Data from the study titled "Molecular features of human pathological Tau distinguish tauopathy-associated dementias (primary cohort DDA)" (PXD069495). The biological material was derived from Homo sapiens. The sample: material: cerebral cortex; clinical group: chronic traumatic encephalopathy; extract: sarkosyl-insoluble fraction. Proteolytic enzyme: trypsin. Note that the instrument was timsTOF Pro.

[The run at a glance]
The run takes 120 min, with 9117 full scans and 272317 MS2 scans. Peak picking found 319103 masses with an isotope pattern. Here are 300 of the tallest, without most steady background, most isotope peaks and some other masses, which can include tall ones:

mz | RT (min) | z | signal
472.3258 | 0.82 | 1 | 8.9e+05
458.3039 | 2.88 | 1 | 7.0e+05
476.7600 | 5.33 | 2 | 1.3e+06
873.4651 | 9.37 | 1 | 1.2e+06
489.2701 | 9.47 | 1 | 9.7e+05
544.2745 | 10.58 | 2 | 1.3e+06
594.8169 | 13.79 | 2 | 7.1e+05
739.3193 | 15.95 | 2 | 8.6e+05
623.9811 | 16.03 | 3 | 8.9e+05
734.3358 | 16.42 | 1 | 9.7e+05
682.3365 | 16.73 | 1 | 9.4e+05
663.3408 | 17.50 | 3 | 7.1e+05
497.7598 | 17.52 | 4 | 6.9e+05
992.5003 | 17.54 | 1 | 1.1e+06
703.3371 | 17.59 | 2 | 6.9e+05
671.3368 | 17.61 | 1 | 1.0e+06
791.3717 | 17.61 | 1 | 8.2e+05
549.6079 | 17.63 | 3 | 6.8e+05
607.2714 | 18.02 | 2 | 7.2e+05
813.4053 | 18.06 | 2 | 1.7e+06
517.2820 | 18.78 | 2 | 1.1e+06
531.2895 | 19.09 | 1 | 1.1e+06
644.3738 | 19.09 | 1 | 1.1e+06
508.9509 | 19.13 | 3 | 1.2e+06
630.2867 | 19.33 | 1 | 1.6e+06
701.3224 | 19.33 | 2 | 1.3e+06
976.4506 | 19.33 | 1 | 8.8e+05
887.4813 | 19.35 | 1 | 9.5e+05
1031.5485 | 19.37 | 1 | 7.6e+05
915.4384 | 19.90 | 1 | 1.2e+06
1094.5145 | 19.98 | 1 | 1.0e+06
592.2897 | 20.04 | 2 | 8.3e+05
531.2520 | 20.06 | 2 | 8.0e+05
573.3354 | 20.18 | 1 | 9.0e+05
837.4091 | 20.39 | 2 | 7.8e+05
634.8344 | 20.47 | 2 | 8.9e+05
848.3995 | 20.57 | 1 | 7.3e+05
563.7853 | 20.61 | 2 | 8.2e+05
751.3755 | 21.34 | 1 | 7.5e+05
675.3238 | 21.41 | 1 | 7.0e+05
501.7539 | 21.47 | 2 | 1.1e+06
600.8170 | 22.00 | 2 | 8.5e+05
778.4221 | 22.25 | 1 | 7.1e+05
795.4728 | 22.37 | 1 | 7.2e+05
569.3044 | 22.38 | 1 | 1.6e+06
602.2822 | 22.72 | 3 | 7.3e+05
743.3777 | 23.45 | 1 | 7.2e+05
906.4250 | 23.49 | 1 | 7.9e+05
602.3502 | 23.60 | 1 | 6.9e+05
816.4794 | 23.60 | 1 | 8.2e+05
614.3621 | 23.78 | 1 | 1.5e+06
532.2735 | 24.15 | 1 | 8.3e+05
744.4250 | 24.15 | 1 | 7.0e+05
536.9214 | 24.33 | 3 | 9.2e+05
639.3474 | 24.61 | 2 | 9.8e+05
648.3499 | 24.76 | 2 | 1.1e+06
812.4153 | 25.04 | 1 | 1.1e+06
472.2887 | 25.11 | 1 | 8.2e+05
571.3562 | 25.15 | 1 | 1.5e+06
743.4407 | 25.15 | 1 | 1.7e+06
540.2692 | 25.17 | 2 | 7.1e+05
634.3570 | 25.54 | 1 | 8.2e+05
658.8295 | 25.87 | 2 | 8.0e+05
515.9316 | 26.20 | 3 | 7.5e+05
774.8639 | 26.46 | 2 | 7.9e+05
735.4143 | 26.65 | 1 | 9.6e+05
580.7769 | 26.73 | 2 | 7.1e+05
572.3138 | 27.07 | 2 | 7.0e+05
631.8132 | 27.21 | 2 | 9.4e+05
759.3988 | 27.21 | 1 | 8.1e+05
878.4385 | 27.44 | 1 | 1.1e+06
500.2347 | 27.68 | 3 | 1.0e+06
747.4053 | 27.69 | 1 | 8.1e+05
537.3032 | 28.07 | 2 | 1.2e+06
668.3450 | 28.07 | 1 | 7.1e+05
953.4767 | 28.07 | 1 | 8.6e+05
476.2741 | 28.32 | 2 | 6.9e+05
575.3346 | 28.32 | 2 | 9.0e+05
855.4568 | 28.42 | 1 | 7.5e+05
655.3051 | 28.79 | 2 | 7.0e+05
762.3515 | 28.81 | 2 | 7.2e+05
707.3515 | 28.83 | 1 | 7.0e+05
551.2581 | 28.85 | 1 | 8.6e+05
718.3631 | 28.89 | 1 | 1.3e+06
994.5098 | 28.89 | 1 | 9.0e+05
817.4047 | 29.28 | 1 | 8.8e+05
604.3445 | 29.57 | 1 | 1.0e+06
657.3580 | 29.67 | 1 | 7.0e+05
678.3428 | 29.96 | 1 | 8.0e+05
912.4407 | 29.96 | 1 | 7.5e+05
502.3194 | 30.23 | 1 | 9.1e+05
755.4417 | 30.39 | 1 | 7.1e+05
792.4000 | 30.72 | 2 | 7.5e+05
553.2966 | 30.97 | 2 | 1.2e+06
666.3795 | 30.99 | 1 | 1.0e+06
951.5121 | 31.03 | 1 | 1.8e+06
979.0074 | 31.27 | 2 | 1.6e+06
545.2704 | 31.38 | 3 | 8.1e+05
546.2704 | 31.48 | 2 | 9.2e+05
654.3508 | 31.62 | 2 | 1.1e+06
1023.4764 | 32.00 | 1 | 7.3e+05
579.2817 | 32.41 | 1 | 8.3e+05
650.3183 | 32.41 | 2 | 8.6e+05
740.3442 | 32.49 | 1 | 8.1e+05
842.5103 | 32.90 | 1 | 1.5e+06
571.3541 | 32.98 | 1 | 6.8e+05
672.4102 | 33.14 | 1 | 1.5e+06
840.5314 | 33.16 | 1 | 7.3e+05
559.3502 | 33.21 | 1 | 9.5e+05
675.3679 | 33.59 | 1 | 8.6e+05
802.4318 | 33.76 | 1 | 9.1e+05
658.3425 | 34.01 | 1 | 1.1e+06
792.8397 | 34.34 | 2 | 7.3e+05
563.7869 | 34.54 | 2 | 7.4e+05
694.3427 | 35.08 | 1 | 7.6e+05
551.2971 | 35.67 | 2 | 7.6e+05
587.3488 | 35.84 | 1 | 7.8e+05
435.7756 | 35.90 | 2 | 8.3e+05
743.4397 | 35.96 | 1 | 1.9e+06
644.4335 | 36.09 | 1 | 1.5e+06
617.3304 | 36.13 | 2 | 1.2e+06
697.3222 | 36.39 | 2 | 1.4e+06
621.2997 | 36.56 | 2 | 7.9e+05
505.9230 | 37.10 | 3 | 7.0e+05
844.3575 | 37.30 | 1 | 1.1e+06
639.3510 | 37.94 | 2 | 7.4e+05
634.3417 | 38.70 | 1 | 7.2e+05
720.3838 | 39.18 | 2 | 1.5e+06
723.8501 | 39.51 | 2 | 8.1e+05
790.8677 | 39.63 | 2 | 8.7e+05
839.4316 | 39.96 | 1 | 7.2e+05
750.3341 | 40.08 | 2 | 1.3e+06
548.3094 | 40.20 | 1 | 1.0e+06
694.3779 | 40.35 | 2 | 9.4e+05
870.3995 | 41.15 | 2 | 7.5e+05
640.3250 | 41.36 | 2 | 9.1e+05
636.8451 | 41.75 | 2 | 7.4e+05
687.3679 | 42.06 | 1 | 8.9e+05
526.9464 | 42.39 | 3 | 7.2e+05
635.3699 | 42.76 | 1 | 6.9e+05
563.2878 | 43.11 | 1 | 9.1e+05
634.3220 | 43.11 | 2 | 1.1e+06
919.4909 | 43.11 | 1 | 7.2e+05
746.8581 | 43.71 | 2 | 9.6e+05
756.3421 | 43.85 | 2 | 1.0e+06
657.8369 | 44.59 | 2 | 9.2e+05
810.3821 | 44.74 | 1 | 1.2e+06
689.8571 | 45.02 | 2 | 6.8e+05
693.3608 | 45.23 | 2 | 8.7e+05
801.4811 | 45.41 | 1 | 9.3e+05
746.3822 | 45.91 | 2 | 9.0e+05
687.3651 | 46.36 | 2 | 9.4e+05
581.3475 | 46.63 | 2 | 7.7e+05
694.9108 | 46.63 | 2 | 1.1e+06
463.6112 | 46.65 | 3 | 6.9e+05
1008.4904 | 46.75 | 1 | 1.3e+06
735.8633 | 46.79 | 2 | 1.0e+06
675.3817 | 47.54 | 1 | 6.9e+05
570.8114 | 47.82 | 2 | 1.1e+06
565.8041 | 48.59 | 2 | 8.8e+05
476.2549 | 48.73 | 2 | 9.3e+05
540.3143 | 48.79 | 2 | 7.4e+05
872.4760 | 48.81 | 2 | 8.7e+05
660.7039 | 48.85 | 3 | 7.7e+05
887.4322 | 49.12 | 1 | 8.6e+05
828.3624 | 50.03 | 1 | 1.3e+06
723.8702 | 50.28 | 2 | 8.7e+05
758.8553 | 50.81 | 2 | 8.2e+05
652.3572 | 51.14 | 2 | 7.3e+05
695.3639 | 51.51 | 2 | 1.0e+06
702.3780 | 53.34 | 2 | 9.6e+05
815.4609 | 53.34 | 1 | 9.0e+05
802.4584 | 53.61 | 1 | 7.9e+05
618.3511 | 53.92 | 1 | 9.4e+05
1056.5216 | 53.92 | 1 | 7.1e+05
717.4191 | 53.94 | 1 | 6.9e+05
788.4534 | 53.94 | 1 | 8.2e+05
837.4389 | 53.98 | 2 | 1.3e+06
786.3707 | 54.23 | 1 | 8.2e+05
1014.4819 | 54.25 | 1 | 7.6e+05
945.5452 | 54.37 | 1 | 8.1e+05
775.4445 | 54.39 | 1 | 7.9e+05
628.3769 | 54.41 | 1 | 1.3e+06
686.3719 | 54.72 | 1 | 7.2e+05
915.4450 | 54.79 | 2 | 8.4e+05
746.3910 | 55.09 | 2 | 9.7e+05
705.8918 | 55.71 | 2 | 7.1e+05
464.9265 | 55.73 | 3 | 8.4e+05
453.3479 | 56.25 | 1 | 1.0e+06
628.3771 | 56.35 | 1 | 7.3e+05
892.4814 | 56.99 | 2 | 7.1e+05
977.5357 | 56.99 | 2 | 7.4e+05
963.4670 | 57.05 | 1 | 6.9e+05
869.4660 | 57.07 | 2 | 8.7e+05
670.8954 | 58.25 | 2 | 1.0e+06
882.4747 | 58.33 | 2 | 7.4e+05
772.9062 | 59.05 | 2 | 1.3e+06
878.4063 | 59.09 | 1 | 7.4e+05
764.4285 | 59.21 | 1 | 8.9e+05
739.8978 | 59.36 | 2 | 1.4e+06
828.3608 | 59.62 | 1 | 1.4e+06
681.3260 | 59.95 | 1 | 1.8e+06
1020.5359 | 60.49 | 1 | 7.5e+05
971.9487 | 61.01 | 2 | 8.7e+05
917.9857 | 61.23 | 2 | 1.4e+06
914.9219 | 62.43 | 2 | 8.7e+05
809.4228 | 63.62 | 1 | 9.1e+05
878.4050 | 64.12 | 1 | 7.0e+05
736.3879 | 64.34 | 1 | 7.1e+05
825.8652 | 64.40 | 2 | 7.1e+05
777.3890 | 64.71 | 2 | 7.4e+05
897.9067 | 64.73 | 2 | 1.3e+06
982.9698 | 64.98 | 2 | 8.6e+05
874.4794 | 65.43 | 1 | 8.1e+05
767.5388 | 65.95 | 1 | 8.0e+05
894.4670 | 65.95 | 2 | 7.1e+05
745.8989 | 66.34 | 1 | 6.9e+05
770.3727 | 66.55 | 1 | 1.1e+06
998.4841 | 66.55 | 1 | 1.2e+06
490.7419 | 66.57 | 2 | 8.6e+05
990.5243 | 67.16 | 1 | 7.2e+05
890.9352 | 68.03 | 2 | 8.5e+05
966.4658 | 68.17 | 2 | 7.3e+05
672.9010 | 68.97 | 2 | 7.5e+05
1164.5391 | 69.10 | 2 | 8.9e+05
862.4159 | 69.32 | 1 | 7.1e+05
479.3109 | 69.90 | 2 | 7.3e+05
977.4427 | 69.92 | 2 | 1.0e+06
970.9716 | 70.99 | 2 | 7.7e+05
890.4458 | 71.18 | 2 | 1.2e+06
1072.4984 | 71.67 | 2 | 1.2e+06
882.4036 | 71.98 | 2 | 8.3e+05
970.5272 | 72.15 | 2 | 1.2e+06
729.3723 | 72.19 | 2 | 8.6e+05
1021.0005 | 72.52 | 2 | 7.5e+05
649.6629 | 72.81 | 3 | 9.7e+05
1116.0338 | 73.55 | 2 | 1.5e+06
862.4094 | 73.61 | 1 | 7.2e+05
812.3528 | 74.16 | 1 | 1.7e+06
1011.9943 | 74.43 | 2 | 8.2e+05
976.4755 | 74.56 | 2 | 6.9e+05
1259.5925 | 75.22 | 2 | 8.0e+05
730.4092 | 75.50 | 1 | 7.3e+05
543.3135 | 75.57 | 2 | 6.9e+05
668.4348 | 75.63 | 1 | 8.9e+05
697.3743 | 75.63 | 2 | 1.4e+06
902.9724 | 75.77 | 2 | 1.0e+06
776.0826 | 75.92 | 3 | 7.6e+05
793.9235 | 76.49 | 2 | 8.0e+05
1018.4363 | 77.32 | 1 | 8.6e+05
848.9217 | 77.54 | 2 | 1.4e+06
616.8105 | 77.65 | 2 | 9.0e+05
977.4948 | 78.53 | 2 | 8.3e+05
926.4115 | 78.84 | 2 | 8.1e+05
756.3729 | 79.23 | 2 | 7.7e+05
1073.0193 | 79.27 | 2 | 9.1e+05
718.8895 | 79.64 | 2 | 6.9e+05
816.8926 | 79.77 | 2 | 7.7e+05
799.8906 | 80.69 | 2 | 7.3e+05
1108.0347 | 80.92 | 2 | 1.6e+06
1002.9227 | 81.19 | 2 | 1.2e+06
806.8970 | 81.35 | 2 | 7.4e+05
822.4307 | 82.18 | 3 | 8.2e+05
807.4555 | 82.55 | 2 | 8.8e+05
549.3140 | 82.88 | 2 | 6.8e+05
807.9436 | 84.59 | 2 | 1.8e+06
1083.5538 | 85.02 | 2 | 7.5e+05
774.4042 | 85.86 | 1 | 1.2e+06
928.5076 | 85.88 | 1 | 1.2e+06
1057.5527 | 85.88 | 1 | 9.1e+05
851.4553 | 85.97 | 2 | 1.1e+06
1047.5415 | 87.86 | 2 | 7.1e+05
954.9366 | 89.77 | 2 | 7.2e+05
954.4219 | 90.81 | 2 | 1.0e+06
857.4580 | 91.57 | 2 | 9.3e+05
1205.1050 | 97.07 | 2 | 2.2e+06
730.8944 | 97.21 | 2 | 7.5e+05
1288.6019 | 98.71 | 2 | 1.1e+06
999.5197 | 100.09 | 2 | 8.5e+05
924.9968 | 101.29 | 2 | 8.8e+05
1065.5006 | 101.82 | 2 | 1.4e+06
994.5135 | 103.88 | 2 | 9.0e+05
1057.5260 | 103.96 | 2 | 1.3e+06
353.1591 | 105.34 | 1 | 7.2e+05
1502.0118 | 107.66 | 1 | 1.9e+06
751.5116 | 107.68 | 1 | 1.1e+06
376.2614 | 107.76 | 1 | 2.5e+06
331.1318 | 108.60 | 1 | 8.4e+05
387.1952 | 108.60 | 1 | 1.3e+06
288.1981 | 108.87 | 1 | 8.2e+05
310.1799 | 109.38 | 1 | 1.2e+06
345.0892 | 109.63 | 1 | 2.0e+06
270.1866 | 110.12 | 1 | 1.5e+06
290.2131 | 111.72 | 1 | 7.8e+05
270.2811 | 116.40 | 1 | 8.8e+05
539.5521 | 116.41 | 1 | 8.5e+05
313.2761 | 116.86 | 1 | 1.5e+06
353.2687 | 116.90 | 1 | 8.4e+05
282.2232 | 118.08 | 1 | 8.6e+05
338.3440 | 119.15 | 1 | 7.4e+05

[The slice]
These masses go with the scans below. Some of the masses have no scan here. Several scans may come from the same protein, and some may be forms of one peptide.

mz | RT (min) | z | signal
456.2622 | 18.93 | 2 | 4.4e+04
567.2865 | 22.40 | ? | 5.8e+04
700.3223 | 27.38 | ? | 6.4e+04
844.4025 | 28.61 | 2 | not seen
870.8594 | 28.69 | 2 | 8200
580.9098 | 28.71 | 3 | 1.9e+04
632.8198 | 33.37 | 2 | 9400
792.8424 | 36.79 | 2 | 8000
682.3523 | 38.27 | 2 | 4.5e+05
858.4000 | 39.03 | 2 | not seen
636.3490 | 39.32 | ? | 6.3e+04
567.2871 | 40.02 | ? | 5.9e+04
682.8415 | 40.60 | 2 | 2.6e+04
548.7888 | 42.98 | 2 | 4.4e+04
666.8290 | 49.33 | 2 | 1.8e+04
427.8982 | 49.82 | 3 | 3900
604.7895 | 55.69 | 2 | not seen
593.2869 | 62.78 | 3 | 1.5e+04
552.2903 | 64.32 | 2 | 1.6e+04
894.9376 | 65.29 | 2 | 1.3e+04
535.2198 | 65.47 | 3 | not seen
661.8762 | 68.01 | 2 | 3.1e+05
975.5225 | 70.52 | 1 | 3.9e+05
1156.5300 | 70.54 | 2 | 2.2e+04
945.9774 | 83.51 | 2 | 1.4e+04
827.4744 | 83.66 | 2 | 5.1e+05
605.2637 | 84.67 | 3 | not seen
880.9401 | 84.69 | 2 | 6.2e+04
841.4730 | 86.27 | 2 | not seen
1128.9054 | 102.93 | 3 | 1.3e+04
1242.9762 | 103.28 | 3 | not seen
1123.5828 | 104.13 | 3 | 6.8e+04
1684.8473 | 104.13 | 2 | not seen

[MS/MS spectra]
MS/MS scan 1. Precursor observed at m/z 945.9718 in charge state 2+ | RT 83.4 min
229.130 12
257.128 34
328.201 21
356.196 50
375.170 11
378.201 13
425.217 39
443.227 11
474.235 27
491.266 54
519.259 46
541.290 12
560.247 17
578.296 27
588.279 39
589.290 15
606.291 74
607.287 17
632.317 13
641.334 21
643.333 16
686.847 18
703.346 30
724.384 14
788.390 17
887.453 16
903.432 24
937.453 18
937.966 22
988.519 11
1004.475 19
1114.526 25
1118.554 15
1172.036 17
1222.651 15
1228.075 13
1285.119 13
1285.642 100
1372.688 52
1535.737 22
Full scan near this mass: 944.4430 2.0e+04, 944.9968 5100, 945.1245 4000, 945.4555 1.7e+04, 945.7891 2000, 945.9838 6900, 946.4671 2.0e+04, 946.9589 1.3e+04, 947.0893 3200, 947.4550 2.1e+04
Best hit: AGGAVYSPALTDFTFM[Oxidation]VK
Confidence in the match: secure
Not ruled out: none close
Source protein: Propionyl-CoA carboxylase beta chain, mitochondrial (PCCB, P05166)
Ion assignments: 1285.642 y11, 606.291 b7, 491.266 a6, 1372.688 y12, 356.196 b5, 519.259 b6, 588.279 b7-H2O, 257.128 b4, 703.346 b8, 578.296 a7, 903.432 y7, 1535.737 y13, 641.334 y5, 328.201 a5, 1004.475 y8, 686.847 y12^2, 937.453 parent-NH3^2, 788.390 y6, 887.453 b10, 643.333 y11^2, 229.130 a4, 988.519 b11

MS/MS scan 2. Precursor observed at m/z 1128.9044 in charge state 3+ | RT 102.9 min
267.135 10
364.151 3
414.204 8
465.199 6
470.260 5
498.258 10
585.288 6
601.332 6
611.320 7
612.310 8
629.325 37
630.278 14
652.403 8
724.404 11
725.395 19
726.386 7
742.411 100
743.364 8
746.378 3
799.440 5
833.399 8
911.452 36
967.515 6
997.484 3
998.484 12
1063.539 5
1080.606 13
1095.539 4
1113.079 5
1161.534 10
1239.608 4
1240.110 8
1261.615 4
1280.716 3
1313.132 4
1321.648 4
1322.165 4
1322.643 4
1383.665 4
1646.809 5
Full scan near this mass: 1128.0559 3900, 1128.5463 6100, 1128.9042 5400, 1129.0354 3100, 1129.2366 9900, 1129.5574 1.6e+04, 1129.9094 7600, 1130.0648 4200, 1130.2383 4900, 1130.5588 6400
Best hit: NVTASGVIPQISLIM[Oxidation]GPC[Propionamide]AGGAVYSPALTDFTF
Confidence in the match: probable
Not ruled out: none close
Source protein: Propionyl-CoA carboxylase beta chain, mitochondrial (PCCB, P05166)
Ion assignments: 742.411 b8, 629.325 b7, 911.452 y8, 630.278 y5, 1080.606 b11, 998.484 y9, 724.404 b8-H2O, 1161.534 y10, 267.135 y2, 498.258 internal PALTD, 743.364 y6, 652.403 internal PQISLI, 414.204 y3, 611.320 b7-H2O, 601.332 a7, 967.515 b10, 465.199 internal TDFT, 364.151 internal TDF, 1280.716 b13

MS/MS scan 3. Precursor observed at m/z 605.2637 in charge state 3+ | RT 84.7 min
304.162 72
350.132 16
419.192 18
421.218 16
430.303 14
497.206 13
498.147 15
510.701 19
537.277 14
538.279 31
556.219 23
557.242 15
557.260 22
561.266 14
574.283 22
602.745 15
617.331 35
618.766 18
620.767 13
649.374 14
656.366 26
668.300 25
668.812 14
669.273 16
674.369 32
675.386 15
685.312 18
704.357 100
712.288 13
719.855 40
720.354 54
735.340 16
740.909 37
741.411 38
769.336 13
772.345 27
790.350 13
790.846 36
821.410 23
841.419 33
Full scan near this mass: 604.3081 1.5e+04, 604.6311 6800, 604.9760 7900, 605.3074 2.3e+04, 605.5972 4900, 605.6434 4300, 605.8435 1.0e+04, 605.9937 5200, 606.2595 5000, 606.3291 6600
Best hit: AYNMVDIIHSVVDER with an iron(III) ion in place of three protons (+52.911 Da); the site is not settled
Confidence in the match: uncertain
Not ruled out: none close
Source protein: Propionyl-CoA carboxylase beta chain, mitochondrial (PCCB, P05166), if the peptide is right
Ion assignments: 704.357 y6, 304.162 y2, 617.331 y5, 841.419 y7, 419.192 y3, 421.218 y7^2, 790.350 y13^2

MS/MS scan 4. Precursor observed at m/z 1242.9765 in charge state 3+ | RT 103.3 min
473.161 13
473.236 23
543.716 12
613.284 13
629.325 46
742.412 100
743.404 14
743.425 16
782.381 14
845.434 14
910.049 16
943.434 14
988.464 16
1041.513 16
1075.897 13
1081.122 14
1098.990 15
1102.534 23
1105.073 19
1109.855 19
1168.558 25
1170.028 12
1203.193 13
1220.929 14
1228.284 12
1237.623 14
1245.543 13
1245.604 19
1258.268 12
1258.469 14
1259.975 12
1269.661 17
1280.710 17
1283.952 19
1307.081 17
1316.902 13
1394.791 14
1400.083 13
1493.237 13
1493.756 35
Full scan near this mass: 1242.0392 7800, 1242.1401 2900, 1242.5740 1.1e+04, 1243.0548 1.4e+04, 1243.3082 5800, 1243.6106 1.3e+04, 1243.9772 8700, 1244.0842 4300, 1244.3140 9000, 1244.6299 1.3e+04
Relative to scan 2, the neutral mass is about 342.22 Da heavier. Recurring here: scan 2's b7, b8 and b13.
Best hit: NVTASGVIPQISLIMGPC[Propionamide]AGGAVYSPALTDFTFMVK
Confidence in the match: uncertain
Not ruled out: none close
Source protein: Propionyl-CoA carboxylase beta chain, mitochondrial (PCCB, P05166), if the peptide is right
Ion assignments: 742.412 b8, 629.325 b7, 473.236 b5, 1269.661 y11, 1280.710 b13, 988.464 y8, 845.434 y15^2, 1493.237 y28^2

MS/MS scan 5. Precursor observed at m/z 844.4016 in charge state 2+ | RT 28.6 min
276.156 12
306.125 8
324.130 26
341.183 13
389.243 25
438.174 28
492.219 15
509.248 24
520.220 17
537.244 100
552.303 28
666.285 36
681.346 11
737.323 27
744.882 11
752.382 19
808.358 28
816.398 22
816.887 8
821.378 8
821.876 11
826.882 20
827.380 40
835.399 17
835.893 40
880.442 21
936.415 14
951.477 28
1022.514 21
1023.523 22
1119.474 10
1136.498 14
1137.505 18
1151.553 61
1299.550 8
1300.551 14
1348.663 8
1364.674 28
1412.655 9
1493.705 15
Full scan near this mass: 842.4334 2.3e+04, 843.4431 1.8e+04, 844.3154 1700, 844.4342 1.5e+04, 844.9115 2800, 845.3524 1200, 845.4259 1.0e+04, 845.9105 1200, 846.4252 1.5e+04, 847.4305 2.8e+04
Best hit: GHENVEAAQAEYIEK
Confidence in the match: secure
Not ruled out: none close
Source protein: Propionyl-CoA carboxylase beta chain, mitochondrial (PCCB, P05166)
Ion assignments: 537.244 b5, 1151.553 y10, 835.893 parent-NH3^2, 666.285 b6, 552.303 y4, 438.174 b4, 808.358 b8, 951.477 y8, 1364.674 y12, 737.323 b7, 324.130 b3, 389.243 y3, 509.248 a5, 1023.523 y9+i, 1022.514 y9, 880.442 y7, 752.382 y6, 1137.505 b11+i, 835.399 parent-H2O^2, 520.220 b5-NH3, 1493.705 y13, 1136.498 b11, 936.415 b9, 276.156 y2, 681.346 y5, 1119.474 b11-NH3, 1412.655 b13, 1299.550 b12, 306.125 b3-H2O

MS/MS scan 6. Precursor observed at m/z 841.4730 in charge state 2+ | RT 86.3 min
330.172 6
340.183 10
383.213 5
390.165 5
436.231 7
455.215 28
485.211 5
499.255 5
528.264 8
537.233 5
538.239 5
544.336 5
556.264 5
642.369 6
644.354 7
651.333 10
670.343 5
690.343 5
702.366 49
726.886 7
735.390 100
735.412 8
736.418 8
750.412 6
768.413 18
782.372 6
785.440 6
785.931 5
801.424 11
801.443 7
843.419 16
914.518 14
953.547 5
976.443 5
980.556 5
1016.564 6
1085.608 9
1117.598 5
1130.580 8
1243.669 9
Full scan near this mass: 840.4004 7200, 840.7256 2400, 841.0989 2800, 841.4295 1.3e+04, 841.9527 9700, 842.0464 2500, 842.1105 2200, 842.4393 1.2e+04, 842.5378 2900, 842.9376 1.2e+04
Best hit: LVPELDTIVPLES[Formyl]TK
Confidence in the match: outside chance
Not ruled out: LVPELDTIVPLEST[Formyl]K, outside chance
Source protein: Propionyl-CoA carboxylase beta chain, mitochondrial (PCCB, P05166), if the peptide is right
Ion assignments (first sequence): 735.390 y13^2, 702.366 y6, 455.215 internal PELD, 768.413 b7, 914.518 y8, 340.183 internal PEL, 1243.669 y11, 1130.580 y10, 801.443 y7, 726.886 y13-NH3^2, 750.412 b7-H2O, 556.264 internal PELDT, 980.556 b9

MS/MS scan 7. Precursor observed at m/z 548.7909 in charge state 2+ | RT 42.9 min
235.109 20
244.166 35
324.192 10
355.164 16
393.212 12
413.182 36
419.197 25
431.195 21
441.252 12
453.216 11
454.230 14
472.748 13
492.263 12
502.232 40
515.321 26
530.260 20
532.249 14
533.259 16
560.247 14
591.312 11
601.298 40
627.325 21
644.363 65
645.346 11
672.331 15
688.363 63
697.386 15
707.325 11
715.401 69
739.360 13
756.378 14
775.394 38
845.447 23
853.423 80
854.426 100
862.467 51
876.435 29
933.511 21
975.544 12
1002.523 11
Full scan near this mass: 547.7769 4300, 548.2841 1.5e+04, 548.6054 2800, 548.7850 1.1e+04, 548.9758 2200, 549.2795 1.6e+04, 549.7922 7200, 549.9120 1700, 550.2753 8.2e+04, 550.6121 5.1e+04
Best hit: YAFAEATVPK
Confidence in the match: secure
Not ruled out: none close
Source protein: Propionyl-CoA carboxylase beta chain, mitochondrial (PCCB, P05166)
Ion assignments: 853.423 b8, 715.401 y7, 644.363 y6, 862.467 y8, 244.166 y2, 515.321 y5, 419.197 internal AFAE, 845.447 y8-NH3, 933.511 y9, 235.109 b2, 697.386 y7-H2O, 453.216 b4

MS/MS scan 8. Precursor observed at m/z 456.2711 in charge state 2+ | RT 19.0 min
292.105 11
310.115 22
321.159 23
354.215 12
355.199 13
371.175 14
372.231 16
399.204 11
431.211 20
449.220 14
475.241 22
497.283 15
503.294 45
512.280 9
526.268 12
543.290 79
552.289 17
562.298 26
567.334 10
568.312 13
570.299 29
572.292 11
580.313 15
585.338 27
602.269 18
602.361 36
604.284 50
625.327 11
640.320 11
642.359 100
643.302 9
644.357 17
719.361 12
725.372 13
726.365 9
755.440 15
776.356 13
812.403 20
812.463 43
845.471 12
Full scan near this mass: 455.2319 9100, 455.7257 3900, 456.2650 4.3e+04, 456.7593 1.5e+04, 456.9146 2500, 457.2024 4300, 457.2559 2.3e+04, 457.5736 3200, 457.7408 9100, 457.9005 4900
Best hit: VGIVGNQPK
Confidence in the match: secure
Not ruled out: none close
Source protein: Propionyl-CoA carboxylase beta chain, mitochondrial (PCCB, P05166)
Ion assignments: 642.359 y6, 543.290 y5, 812.463 y8, 755.440 y7, 355.199 y3-NH3, 354.215 y3-H2O, 526.268 y5-NH3, 625.327 y6-NH3

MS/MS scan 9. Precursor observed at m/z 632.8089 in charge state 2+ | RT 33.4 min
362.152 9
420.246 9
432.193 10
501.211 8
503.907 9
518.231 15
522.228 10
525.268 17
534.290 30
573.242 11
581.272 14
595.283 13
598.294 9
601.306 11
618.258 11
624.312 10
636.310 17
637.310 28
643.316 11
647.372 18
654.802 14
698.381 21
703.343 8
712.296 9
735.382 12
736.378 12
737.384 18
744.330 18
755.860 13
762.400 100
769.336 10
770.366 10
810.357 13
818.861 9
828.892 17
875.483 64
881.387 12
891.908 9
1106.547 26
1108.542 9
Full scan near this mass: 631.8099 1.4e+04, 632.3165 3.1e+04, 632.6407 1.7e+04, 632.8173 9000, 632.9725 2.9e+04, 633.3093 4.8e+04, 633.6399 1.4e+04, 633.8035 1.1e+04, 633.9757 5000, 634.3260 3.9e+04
Best hit: ASGC[Propionamide]LDINSSVK
Confidence in the match: probable
Not ruled out: none close
Source protein: Propionyl-CoA carboxylase beta chain, mitochondrial (PCCB, P05166)
Ion assignments: 762.400 y7, 875.483 y8, 534.290 y5, 1106.547 y10, 647.372 y6, 525.268 y9^2, 618.258 b6, 432.193 internal SGC[Propionamide]L, 420.246 y4

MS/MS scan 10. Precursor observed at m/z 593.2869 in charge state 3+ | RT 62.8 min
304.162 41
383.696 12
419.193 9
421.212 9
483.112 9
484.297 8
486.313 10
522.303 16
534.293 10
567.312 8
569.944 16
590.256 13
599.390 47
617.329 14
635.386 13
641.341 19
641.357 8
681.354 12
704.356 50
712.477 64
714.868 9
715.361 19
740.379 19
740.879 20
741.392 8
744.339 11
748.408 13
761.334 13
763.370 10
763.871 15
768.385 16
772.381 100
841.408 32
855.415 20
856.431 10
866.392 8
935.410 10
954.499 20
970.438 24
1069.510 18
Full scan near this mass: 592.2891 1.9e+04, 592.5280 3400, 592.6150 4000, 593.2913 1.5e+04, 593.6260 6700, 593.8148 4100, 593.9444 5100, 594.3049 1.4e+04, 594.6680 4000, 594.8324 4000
Best hit: AYN[Deamidated]M[Oxidation]VDIIHSVVDER
Confidence in the match: secure
Not ruled out: none close
Source protein: Propionyl-CoA carboxylase beta chain, mitochondrial (PCCB, P05166)
Ion assignments: 772.381 y13^2, 704.356 y6, 304.162 y2, 841.408 y7, 740.879 y13-CH4SO^2+i, 954.499 y8, 641.341 y11^2, 740.379 y13-CH4SO^2, 763.871 y13-NH3^2, 617.329 y5, 534.293 y9^2, 763.370 y13-H2O^2, 714.868 y12^2, 421.212 y7^2, 419.193 y3

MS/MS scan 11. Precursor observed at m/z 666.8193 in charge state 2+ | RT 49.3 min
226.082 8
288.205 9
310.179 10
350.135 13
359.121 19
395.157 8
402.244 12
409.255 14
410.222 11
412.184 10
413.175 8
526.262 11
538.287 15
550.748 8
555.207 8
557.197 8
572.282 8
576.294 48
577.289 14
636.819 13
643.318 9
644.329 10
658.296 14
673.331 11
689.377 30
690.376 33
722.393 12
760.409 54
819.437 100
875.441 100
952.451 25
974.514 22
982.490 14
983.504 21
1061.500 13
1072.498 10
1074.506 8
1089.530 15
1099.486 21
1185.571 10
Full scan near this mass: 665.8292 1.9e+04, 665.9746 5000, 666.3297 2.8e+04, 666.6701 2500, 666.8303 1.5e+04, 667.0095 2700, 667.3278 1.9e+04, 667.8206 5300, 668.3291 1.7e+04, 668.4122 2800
Best hit: ENDVDALC[Propionamide]NLR
Confidence in the match: secure
Not ruled out: none close
Source protein: Propionyl-CoA carboxylase beta chain, mitochondrial (PCCB, P05166)
Ion assignments: 875.441 y7, 760.409 y6, 576.294 y4, 689.377 y5, 974.514 y8, 359.121 b3, 1089.530 y9, 658.296 parent-NH3^2, 402.244 y3, 1072.498 y9-NH3, 1185.571 y10-H2O, 288.205 y2, 555.207 b5-H2O, 226.082 b2-H2O

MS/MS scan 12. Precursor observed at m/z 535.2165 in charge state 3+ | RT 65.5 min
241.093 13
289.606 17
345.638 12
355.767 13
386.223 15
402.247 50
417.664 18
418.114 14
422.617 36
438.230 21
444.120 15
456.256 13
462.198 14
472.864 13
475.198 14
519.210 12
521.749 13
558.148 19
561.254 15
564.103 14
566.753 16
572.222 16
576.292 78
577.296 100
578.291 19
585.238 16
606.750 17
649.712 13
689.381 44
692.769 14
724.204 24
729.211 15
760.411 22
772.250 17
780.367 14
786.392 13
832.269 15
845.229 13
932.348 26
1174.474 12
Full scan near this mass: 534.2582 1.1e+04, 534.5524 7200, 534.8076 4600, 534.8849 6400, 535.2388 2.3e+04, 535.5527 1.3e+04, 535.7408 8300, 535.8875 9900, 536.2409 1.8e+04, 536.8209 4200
Compared with scan 11, this peptide measures about 271.00 Da heavier. Recurring here: scan 11's y3, y4, y5 and y6.
Best hit: AFENDVDALC[Propionamide]NLR with an iron(III) ion in place of three protons (+52.911 Da); the site is not settled
Confidence in the match: probable
Not ruled out: none close
Source protein: Propionyl-CoA carboxylase beta chain, mitochondrial (PCCB, P05166)
Ion assignments: 576.292 y4, 402.247 y3, 689.381 y5, 760.411 y6, 438.230 y7^2, 729.211 b6, 462.198 b4

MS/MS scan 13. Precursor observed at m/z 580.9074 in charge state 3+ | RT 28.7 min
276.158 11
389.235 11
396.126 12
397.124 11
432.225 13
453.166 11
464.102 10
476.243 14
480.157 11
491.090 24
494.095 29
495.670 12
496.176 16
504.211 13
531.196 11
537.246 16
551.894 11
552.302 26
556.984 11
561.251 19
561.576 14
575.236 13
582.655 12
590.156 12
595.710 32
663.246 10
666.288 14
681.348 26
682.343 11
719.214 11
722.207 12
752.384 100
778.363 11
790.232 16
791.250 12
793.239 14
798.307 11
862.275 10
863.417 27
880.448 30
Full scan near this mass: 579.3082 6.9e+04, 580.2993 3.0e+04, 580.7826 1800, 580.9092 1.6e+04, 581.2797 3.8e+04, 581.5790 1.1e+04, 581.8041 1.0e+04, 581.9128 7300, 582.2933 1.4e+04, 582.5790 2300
Compared with scan 5, this peptide measures about 52.91 Da heavier. Recurring here: scan 5's y2, y3, y4, y5, y6 and y7. Shifted by that mass: that scan's b4 to 491.090, b5 to 590.156, b7 to 790.232.
Best hit: GHENVEAAQAEYIEK with an iron(III) ion in place of three protons (+52.911 Da) (unlocalised)
Confidence in the match: probable
Not ruled out: none close
Source protein: Propionyl-CoA carboxylase beta chain, mitochondrial (PCCB, P05166)
Ion assignments: 752.384 y6, 880.448 y7, 863.417 y7-NH3, 552.302 y4, 681.348 y5, 491.090 b4, 790.232 b7, 476.243 y8^2, 575.236 parent-NH3^3, 590.156 b5, 389.235 y3, 276.158 y2

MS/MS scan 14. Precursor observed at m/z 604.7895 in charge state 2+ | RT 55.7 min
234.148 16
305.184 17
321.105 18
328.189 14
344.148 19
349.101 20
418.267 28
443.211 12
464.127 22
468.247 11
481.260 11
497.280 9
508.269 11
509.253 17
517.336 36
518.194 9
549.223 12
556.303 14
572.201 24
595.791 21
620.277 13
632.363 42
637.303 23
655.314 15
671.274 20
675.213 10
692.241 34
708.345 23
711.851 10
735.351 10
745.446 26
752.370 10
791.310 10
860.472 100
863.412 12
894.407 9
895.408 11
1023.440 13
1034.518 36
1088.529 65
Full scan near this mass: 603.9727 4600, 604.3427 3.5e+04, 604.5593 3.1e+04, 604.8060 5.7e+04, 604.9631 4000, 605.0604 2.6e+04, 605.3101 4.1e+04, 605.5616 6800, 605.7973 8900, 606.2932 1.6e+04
Best hit: C[Propionamide]C[Propionamide]DLDVLASK
Confidence in the match: secure
Not ruled out: none close
Source protein: Propionyl-CoA carboxylase beta chain, mitochondrial (PCCB, P05166)
Ion assignments: 860.472 y8, 632.363 y6, 1034.518 y9, 517.336 y5, 692.241 b5, 418.267 y4, 745.446 y7, 464.127 b3, 595.791 parent-H2O^2, 349.101 b2, 344.148 internal DLD, 321.105 a2, 509.253 y9-NH3^2, 305.184 y3, 234.148 y2, 328.189 internal LDV, 443.211 internal DLDV, 791.310 b6, 518.194 internal C[Propionamide]DLD

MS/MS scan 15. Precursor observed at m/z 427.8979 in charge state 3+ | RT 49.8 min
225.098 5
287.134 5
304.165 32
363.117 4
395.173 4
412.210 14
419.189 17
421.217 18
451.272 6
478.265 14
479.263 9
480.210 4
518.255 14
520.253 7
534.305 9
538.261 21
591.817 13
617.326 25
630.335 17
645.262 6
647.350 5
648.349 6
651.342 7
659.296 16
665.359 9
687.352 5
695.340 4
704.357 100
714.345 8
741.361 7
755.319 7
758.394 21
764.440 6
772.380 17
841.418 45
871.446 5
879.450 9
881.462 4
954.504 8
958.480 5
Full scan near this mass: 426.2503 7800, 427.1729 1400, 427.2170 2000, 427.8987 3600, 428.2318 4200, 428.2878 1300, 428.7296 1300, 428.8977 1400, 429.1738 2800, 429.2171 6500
Compared with scan 10, the neutral mass is about 496.17 Da lighter. The peaks in common include scan 10's y2, y3, y5, y6, y7, y7^2, y8 and y9^2.
Best hit: VDIIHSVVDER
Confidence in the match: secure
Not ruled out: none close
Source protein: Propionyl-CoA carboxylase beta chain, mitochondrial (PCCB, P05166)
Ion assignments: 704.357 y6, 841.418 y7, 304.165 y2, 617.326 y5, 421.217 y7^2, 419.189 y3, 518.255 y4, 412.210 y7-H2O^2, 591.817 y10^2, 534.305 y9^2, 665.359 b6, 479.263 internal DIIH, 954.504 y8, 764.440 b7, 647.350 b6-H2O, 225.098 internal HS, 287.134 y2-NH3

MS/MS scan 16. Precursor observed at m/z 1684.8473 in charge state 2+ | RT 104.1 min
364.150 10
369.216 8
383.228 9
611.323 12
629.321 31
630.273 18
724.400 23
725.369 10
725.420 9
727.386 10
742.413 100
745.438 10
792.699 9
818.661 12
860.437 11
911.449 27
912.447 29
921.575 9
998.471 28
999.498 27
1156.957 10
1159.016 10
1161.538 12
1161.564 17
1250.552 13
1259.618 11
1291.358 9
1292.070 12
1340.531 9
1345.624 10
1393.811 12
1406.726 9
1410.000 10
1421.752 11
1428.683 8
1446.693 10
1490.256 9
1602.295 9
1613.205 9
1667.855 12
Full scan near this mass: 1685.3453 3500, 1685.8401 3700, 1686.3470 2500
Compared with scan 2, this peptide measures about 16.01 Da lighter. Recurring here: that scan's b7, b8, y5, y8, y9 and y10.
Best hit: NVTASGVIPQISLIMGPC[Propionamide]AGGAVYSPALTDFTF
Confidence in the match: uncertain
Not ruled out: none close
Source protein: Propionyl-CoA carboxylase beta chain, mitochondrial (PCCB, P05166), if the peptide is right
Ion assignments: 742.413 b8, 629.321 b7, 912.447 y8+i, 998.471 y9, 911.449 y8, 724.400 b8-H2O, 630.273 y5, 611.323 b7-H2O, 1161.538 y10, 1393.811 b14, 725.369 b8-NH3, 364.150 internal TDF, 383.228 internal PALT

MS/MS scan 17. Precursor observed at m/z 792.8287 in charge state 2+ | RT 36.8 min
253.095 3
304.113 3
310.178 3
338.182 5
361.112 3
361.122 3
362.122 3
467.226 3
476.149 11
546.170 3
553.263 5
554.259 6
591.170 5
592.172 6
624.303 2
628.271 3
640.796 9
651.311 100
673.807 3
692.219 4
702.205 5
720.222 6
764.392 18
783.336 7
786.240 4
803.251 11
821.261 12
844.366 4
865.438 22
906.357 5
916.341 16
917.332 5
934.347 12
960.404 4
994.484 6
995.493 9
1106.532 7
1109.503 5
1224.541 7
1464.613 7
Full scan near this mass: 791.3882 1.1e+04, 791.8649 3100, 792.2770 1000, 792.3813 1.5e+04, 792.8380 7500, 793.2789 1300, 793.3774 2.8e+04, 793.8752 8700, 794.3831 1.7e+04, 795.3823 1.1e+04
Best hit: C[Propionamide]GEDDETIPSEYR
Confidence in the match: secure
Not ruled out: none close
Source protein: Calpastatin (CAST, P20810)
Ion assignments: 651.311 y5, 865.438 y7, 764.392 y6, 916.341 b8-H2O, 934.347 b8, 821.261 b7, 803.251 b7-H2O, 476.149 b4, 1224.541 y10, 994.484 y8, 720.222 b6, 554.259 y4, 591.170 b5, 1109.503 y9, 702.205 b6-H2O, 906.357 a8, 338.182 y2, 692.219 a6, 361.122 b3, 467.226 y3

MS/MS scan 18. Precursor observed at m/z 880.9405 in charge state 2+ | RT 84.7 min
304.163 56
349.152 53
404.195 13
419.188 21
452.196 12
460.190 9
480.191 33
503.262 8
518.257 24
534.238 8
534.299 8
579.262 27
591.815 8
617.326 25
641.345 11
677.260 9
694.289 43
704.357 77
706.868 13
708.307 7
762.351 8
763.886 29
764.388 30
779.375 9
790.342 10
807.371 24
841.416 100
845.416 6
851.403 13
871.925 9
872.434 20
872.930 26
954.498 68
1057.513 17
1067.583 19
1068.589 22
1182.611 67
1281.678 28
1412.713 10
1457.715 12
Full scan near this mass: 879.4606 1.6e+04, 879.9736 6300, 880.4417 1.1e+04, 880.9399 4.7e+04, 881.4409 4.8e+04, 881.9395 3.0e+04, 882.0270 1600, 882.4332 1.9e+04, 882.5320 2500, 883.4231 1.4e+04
Relative to scan 15, the neutral mass is about 479.19 Da heavier. Recurring here: scan 15's y3, y4, y5, y6, y7, y8, y9^2 and y10^2.
Best hit: AYNMVDIIHSVVDER
Confidence in the match: secure
Not ruled out: none close
Source protein: Propionyl-CoA carboxylase beta chain, mitochondrial (PCCB, P05166)
Ion assignments: 841.416 y7, 704.357 y6, 954.498 y8, 1182.611 y10, 304.163 y2, 349.152 b3, 694.289 b6, 480.191 b4, 764.388 y13^2+i, 763.886 y13^2, 1281.678 y11, 579.262 b5, 617.326 y5, 807.371 b7, 518.257 y4, 1068.589 y9+i, 419.188 y3, 1067.583 y9, 1057.513 b9, 706.868 y12^2, 1457.715 b13, 452.196 a4, 641.345 y11^2, 790.342 b7-NH3, 1412.713 y12, 871.925 parent-H2O^2, 779.375 a7, 677.260 b6-NH3, 591.815 y10^2, 534.299 y9^2, 845.416 y14^2

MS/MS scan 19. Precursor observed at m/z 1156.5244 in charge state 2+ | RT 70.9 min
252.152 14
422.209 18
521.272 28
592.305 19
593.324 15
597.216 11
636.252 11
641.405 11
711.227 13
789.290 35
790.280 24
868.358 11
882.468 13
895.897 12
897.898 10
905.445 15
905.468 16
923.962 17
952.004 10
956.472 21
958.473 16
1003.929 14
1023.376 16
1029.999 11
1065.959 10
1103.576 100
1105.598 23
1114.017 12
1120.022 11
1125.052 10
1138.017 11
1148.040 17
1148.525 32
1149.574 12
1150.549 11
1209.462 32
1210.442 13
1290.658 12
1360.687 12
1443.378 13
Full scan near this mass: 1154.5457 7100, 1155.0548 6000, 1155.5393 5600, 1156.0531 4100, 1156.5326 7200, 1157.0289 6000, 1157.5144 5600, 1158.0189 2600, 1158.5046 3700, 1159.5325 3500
Best hit: HLC[Trioxidation]GDTNYAWPTAEIAVM[Oxidation]GAK
Confidence in the match: outside chance
Not ruled out: none close
Source protein: Propionyl-CoA carboxylase beta chain, mitochondrial (PCCB, P05166), if the peptide is right
Ion assignments: 1103.576 y11, 789.290 b7, 1209.462 b10, 521.272 y5, 592.305 y6, 422.209 y4, 905.468 y9, 1023.376 b9, 1360.687 y13

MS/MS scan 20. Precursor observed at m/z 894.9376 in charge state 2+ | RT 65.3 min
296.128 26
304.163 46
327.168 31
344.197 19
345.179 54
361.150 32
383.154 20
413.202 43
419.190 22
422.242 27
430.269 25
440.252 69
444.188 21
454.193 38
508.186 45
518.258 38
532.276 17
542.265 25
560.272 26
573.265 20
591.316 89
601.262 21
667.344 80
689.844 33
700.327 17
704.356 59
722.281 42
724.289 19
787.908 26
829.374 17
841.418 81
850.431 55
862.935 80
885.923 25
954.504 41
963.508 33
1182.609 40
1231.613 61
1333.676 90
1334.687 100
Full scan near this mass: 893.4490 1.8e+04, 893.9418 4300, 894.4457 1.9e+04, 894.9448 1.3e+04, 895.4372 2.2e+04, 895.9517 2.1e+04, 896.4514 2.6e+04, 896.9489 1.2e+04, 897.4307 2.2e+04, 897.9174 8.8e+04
Against scan 18, the neutral mass is about 27.99 Da heavier. Recurring here: scan 18's y2, y3, y4, y6, y7, y8 and y10. Moved by the same mass: scan 18's b4 to 508.186, b6 to 722.281.
Best hit: [Formyl]-AYNMVDIIHSVVDER
Confidence in the match: favoured
Not ruled out: none close
Source protein: Propionyl-CoA carboxylase beta chain, mitochondrial (PCCB, P05166), if the peptide is right
Ion assignments: 841.418 y7, 704.356 y6, 304.163 y2, 508.186 b4, 722.281 b6, 954.504 y8, 1182.609 y10, 518.258 y4, 885.923 parent-H2O^2, 419.190 y3

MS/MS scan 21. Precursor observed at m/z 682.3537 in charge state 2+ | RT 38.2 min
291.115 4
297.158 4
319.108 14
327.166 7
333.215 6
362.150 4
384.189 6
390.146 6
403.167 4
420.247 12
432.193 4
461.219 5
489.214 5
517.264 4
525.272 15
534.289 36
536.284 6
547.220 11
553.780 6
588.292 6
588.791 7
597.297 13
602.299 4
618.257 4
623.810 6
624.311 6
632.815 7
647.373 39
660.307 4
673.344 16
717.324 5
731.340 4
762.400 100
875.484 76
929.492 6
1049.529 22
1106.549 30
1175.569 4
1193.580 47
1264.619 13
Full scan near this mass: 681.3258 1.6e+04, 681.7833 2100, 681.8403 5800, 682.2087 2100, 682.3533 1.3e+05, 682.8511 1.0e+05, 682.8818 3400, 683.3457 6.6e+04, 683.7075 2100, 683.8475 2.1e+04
Compared with scan 9, this peptide measures about 99.09 Da heavier. Shared peaks include that scan's y4, y5, y6, y7, y8, y9^2 and y10.
Best hit: VASGC[Propionamide]LDINSSVK
Confidence in the match: secure
Not ruled out: none close
Source protein: Propionyl-CoA carboxylase beta chain, mitochondrial (PCCB, P05166)
Ion assignments: 762.400 y7, 875.484 y8, 1193.580 y11, 647.373 y6, 534.289 y5, 1106.549 y10, 1049.529 y9, 673.344 parent-H2O^2, 525.272 y9^2, 319.108 internal SGC[Propionamide], 597.297 y11^2, 1264.619 y12, 420.247 y4, 632.815 y12^2, 588.791 y11-H2O^2+i, 333.215 y3, 624.311 y12-H2O^2+i, 588.292 y11-H2O^2, 390.146 internal ASGC[Propionamide], 553.780 y10^2, 623.810 y12-H2O^2, 461.219 a5, 489.214 b5, 717.324 b7, 1175.569 y11-H2O, 297.158 b4-H2O, 403.167 internal C[Propionamide]LD, 602.299 b6, 517.264 y5-NH3, 432.193 internal SGC[Propionamide]L

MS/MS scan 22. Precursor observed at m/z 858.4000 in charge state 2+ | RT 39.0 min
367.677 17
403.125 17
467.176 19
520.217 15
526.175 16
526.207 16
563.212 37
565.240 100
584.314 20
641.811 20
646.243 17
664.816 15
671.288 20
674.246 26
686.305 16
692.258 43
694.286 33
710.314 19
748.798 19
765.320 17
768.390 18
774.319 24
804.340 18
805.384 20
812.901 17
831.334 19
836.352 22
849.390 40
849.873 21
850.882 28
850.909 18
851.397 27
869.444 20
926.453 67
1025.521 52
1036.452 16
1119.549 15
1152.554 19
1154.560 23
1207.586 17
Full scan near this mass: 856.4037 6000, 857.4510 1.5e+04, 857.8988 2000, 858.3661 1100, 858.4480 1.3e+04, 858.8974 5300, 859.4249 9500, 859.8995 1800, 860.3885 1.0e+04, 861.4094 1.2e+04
Best hit: unassigned

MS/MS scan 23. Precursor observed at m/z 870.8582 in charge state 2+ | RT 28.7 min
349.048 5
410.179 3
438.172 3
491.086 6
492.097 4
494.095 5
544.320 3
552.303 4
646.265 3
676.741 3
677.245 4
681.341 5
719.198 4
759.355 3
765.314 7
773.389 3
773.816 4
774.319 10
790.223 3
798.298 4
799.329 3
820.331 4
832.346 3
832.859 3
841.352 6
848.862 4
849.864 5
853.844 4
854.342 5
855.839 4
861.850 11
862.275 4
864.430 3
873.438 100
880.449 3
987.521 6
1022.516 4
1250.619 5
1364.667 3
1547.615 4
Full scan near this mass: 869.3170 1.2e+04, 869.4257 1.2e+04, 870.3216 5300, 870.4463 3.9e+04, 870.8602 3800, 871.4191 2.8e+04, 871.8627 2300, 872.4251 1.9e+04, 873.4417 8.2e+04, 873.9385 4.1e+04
Same neutral mass as scan 13, in a different charge state and at about the same time. Shared peaks include that scan's b4, b7, y4, y5 and y7.
Best hit: GHENVEAAQAEYIEK with an iron(III) ion in place of three protons (+52.911 Da); the site is not settled
Confidence in the match: probable
Not ruled out: none close
Source protein: Propionyl-CoA carboxylase beta chain, mitochondrial (PCCB, P05166)
Ion assignments: 861.850 parent-H2O^2, 765.314 y13-NH3^2, 491.086 b4, 1250.619 y11, 349.048 a3, 681.341 y5, 677.245 b12^2+i, 773.816 y13^2, 719.198 b6, 552.303 y4, 1022.516 y9, 676.741 b12^2, 790.223 b7, 880.449 y7, 1364.667 y12

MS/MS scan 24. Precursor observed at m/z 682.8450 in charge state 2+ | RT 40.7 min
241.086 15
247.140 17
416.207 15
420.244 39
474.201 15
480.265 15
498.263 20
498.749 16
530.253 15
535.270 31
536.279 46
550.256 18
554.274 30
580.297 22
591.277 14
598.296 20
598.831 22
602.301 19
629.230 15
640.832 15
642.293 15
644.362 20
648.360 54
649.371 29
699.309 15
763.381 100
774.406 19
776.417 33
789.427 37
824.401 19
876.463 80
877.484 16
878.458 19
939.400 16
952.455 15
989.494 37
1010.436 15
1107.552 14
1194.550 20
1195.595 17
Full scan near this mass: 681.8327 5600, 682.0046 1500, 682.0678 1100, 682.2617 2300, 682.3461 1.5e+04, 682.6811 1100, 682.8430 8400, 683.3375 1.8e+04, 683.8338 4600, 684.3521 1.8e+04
Compared with scan 21, this peptide measures about 0.98 Da heavier. Shared peaks include that scan's b6 and y4. Moved by the same mass: scan 21's y5 to 535.270, y6 to 648.360, y7 to 763.381, y8 to 876.463, y10 to 1107.552.
Best hit: VASGC[Propionamide]LDIN[Deamidated]SSVK
Confidence in the match: secure
Not ruled out: none close
Source protein: Propionyl-CoA carboxylase beta chain, mitochondrial (PCCB, P05166)
Ion assignments: 763.381 y7, 876.463 y8, 648.360 y6, 420.244 y4, 535.270 y5, 554.274 y10^2, 1194.550 y11, 602.301 b6, 699.309 b7-H2O, 1107.552 y10

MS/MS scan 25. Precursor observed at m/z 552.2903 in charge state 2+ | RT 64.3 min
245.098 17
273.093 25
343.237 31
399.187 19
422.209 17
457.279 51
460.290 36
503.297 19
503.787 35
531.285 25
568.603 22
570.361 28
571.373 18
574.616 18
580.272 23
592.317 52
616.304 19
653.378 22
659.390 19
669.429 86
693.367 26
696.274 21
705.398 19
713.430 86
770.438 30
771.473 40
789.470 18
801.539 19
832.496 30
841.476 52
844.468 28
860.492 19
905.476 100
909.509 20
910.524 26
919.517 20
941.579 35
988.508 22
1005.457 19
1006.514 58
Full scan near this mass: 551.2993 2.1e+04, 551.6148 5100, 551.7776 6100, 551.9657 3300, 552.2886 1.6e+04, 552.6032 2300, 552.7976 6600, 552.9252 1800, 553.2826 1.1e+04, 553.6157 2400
Best hit: PTAEIAVM[Oxidation]GAK
Confidence in the match: secure
Not ruled out: none close
Source protein: Propionyl-CoA carboxylase beta chain, mitochondrial (PCCB, P05166)
Ion assignments: 905.476 y9, 1006.514 y10, 592.317 y6, 841.476 y9-CH4SO, 457.279 y5-CH4SO, 770.438 y8-CH4SO, 988.508 y10-H2O, 399.187 b4, 705.398 y7, 422.209 y4

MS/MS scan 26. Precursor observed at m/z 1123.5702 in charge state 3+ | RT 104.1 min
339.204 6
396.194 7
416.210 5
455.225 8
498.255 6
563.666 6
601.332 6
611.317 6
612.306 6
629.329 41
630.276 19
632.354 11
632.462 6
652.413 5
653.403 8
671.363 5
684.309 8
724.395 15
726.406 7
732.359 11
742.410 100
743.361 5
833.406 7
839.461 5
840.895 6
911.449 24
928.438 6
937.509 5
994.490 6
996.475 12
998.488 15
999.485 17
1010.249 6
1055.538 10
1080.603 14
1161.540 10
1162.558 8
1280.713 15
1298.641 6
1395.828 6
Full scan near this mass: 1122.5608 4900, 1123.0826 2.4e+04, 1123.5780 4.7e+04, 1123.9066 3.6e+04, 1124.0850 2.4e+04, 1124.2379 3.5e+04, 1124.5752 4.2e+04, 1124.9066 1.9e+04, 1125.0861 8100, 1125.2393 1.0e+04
Compared with scan 2, this peptide measures about 16.00 Da lighter. The peaks in common include scan 2's b8, b11, b13, y5, y6, y8, y9 and y10.
Best hit: NVTASGVIPQISLIMGPC[Propionamide]AGGAVYSPALTDFTF
Confidence in the match: probable
Not ruled out: none close
Source protein: Propionyl-CoA carboxylase beta chain, mitochondrial (PCCB, P05166)
Ion assignments: 742.410 b8, 629.329 b7, 911.449 y8, 630.276 y5, 999.485 y9+i, 998.488 y9, 1280.713 b13, 724.395 b8-H2O, 1080.603 b11, 1161.540 y10, 455.225 b5-H2O, 396.194 y3-H2O, 601.332 a7, 498.255 internal PALTD, 611.317 b7-H2O, 339.204 internal IPQ, 743.361 y6, 839.461 b9

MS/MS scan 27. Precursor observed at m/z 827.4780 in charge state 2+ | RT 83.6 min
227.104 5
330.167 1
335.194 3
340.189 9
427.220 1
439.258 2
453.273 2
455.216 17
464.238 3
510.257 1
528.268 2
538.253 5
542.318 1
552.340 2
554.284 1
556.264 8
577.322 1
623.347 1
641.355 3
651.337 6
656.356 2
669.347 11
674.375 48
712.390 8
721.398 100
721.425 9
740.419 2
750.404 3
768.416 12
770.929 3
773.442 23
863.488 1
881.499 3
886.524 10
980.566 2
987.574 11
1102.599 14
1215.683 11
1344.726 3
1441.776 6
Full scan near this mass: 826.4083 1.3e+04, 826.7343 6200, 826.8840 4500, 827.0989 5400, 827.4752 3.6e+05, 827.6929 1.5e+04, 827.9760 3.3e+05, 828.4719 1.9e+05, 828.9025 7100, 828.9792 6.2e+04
Best hit: LVPELDTIVPLESTK
Confidence in the match: secure
Not ruled out: none close
Source protein: Propionyl-CoA carboxylase beta chain, mitochondrial (PCCB, P05166)
Ion assignments: 721.398 y13^2, 674.375 y6, 773.442 y7, 455.216 internal PELD, 1102.599 y10, 768.416 b7, 987.574 y9, 669.347 internal PELDTI, 1215.683 y11, 886.524 y8, 340.189 internal PEL, 712.390 y13-H2O^2, 556.264 internal PELDT, 1441.776 y13, 227.104 internal PE, 335.194 y3, 750.404 b7-H2O, 1344.726 y12, 770.929 y14^2, 464.238 y4, 881.499 b8, 656.356 y6-H2O, 552.340 b5, 740.419 a7, 439.258 b4, 980.566 b9, 528.268 internal PLEST, 863.488 b8-H2O, 577.322 y5, 427.220 internal PLES, 330.167 internal LDT

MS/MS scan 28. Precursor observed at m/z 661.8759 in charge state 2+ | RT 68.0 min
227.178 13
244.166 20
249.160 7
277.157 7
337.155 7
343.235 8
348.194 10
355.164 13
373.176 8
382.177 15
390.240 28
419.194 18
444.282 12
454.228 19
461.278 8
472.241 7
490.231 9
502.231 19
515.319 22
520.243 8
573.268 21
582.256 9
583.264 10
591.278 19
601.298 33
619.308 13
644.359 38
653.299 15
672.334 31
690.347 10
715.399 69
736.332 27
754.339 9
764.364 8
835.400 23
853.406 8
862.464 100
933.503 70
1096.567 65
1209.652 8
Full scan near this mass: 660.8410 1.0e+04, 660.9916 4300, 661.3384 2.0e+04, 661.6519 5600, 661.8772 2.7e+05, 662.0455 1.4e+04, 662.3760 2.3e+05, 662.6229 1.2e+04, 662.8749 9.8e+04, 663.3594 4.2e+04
Compared with scan 7, the neutral mass is about 226.17 Da heavier. Shared peaks include scan 7's y2, y5, y6, y7, y8 and y9. Moved by the same mass: scan 7's b2 to 461.278 (b4 here).
Best hit: LLYAFAEATVPK
Confidence in the match: secure
Not ruled out: none close
Source protein: Propionyl-CoA carboxylase beta chain, mitochondrial (PCCB, P05166)
Ion assignments: 862.464 y8, 933.503 y9, 715.399 y7, 1096.567 y10, 644.359 y6, 390.240 b3, 515.319 y5, 244.166 y2, 419.194 internal AFAE, 382.177 internal YAF, 227.178 b2, 444.282 y4, 348.194 internal LYA, 343.235 y3, 461.278 b4, 1209.652 y11, 249.160 internal LY-CO, 277.157 internal LY

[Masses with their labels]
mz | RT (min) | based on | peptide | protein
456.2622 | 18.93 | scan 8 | VGIVGNQPK | PCCB
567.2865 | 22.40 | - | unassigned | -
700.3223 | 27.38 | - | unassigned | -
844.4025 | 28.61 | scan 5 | GHENVEAAQAEYIEK | PCCB
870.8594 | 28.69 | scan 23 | GHENVEAAQAEYIEK with an iron(III) ion in place of three protons (+52.911 Da); the site is not settled | PCCB
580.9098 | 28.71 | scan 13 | GHENVEAAQAEYIEK plus an iron(III) ion in place of three protons (+52.911 Da), site not determined | PCCB
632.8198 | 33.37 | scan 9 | ASGC[Propionamide]LDINSSVK | PCCB
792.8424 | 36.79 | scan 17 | C[Propionamide]GEDDETIPSEYR | CAST
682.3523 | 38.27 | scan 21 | VASGC[Propionamide]LDINSSVK | PCCB
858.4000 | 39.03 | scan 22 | unassigned | -
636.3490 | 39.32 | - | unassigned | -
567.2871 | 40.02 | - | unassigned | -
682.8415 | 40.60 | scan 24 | VASGC[Propionamide]LDIN[Deamidated]SSVK | PCCB
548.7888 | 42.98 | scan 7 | YAFAEATVPK | PCCB
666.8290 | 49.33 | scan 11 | ENDVDALC[Propionamide]NLR | PCCB
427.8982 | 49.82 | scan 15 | VDIIHSVVDER | PCCB
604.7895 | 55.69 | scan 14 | C[Propionamide]C[Propionamide]DLDVLASK | PCCB
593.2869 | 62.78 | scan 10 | AYN[Deamidated]M[Oxidation]VDIIHSVVDER | PCCB
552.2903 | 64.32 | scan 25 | PTAEIAVM[Oxidation]GAK | PCCB
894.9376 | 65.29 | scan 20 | [Formyl]-AYNMVDIIHSVVDER (uncertain) | PCCB, if the peptide is right
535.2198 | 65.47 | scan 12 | AFENDVDALC[Propionamide]NLR and an iron(III) ion in place of three protons (+52.911 Da), position not fixed by the fragments | PCCB
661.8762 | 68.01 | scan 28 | LLYAFAEATVPK | PCCB
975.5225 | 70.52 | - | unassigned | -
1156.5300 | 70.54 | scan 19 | HLC[Trioxidation]GDTNYAWPTAEIAVM[Oxidation]GAK (only a guess) | PCCB, if the peptide is right
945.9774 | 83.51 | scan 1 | AGGAVYSPALTDFTFM[Oxidation]VK | PCCB
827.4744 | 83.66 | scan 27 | LVPELDTIVPLESTK | PCCB
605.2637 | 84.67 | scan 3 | AYNMVDIIHSVVDER, carrying an iron(III) ion in place of three protons (+52.911 Da) at an undetermined site (only a guess) | PCCB, if the peptide is right
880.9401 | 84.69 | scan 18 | AYNMVDIIHSVVDER | PCCB
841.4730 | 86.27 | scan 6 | LVPELDTIVPLES[Formyl]TK (only a guess) | PCCB, if the peptide is right
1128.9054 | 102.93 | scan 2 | NVTASGVIPQISLIM[Oxidation]GPC[Propionamide]AGGAVYSPALTDFTF | PCCB
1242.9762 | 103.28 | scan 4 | NVTASGVIPQISLIMGPC[Propionamide]AGGAVYSPALTDFTFMVK (uncertain) | PCCB, if the peptide is right
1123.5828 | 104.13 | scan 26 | NVTASGVIPQISLIMGPC[Propionamide]AGGAVYSPALTDFTF | PCCB
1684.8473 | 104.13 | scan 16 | NVTASGVIPQISLIMGPC[Propionamide]AGGAVYSPALTDFTF (uncertain) | PCCB, if the peptide is right

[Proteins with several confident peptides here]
- Scans 1, 2, 5, 7, 8, 9, 10, 11, 12, 13, 14, 15, 18, 21, 23, 24, 25, 26, 27 and 28: 15 peptides of Propionyl-CoA carboxylase beta chain, mitochondrial (PCCB, P05166). These scans cover residues 183-218, 260-272, 298-327, 352-373, 415-426, 456-466, 475-489 and 516-525 of its 539 residues. Scans 3, 4, 6, 16, 19 and 20 may belong here too.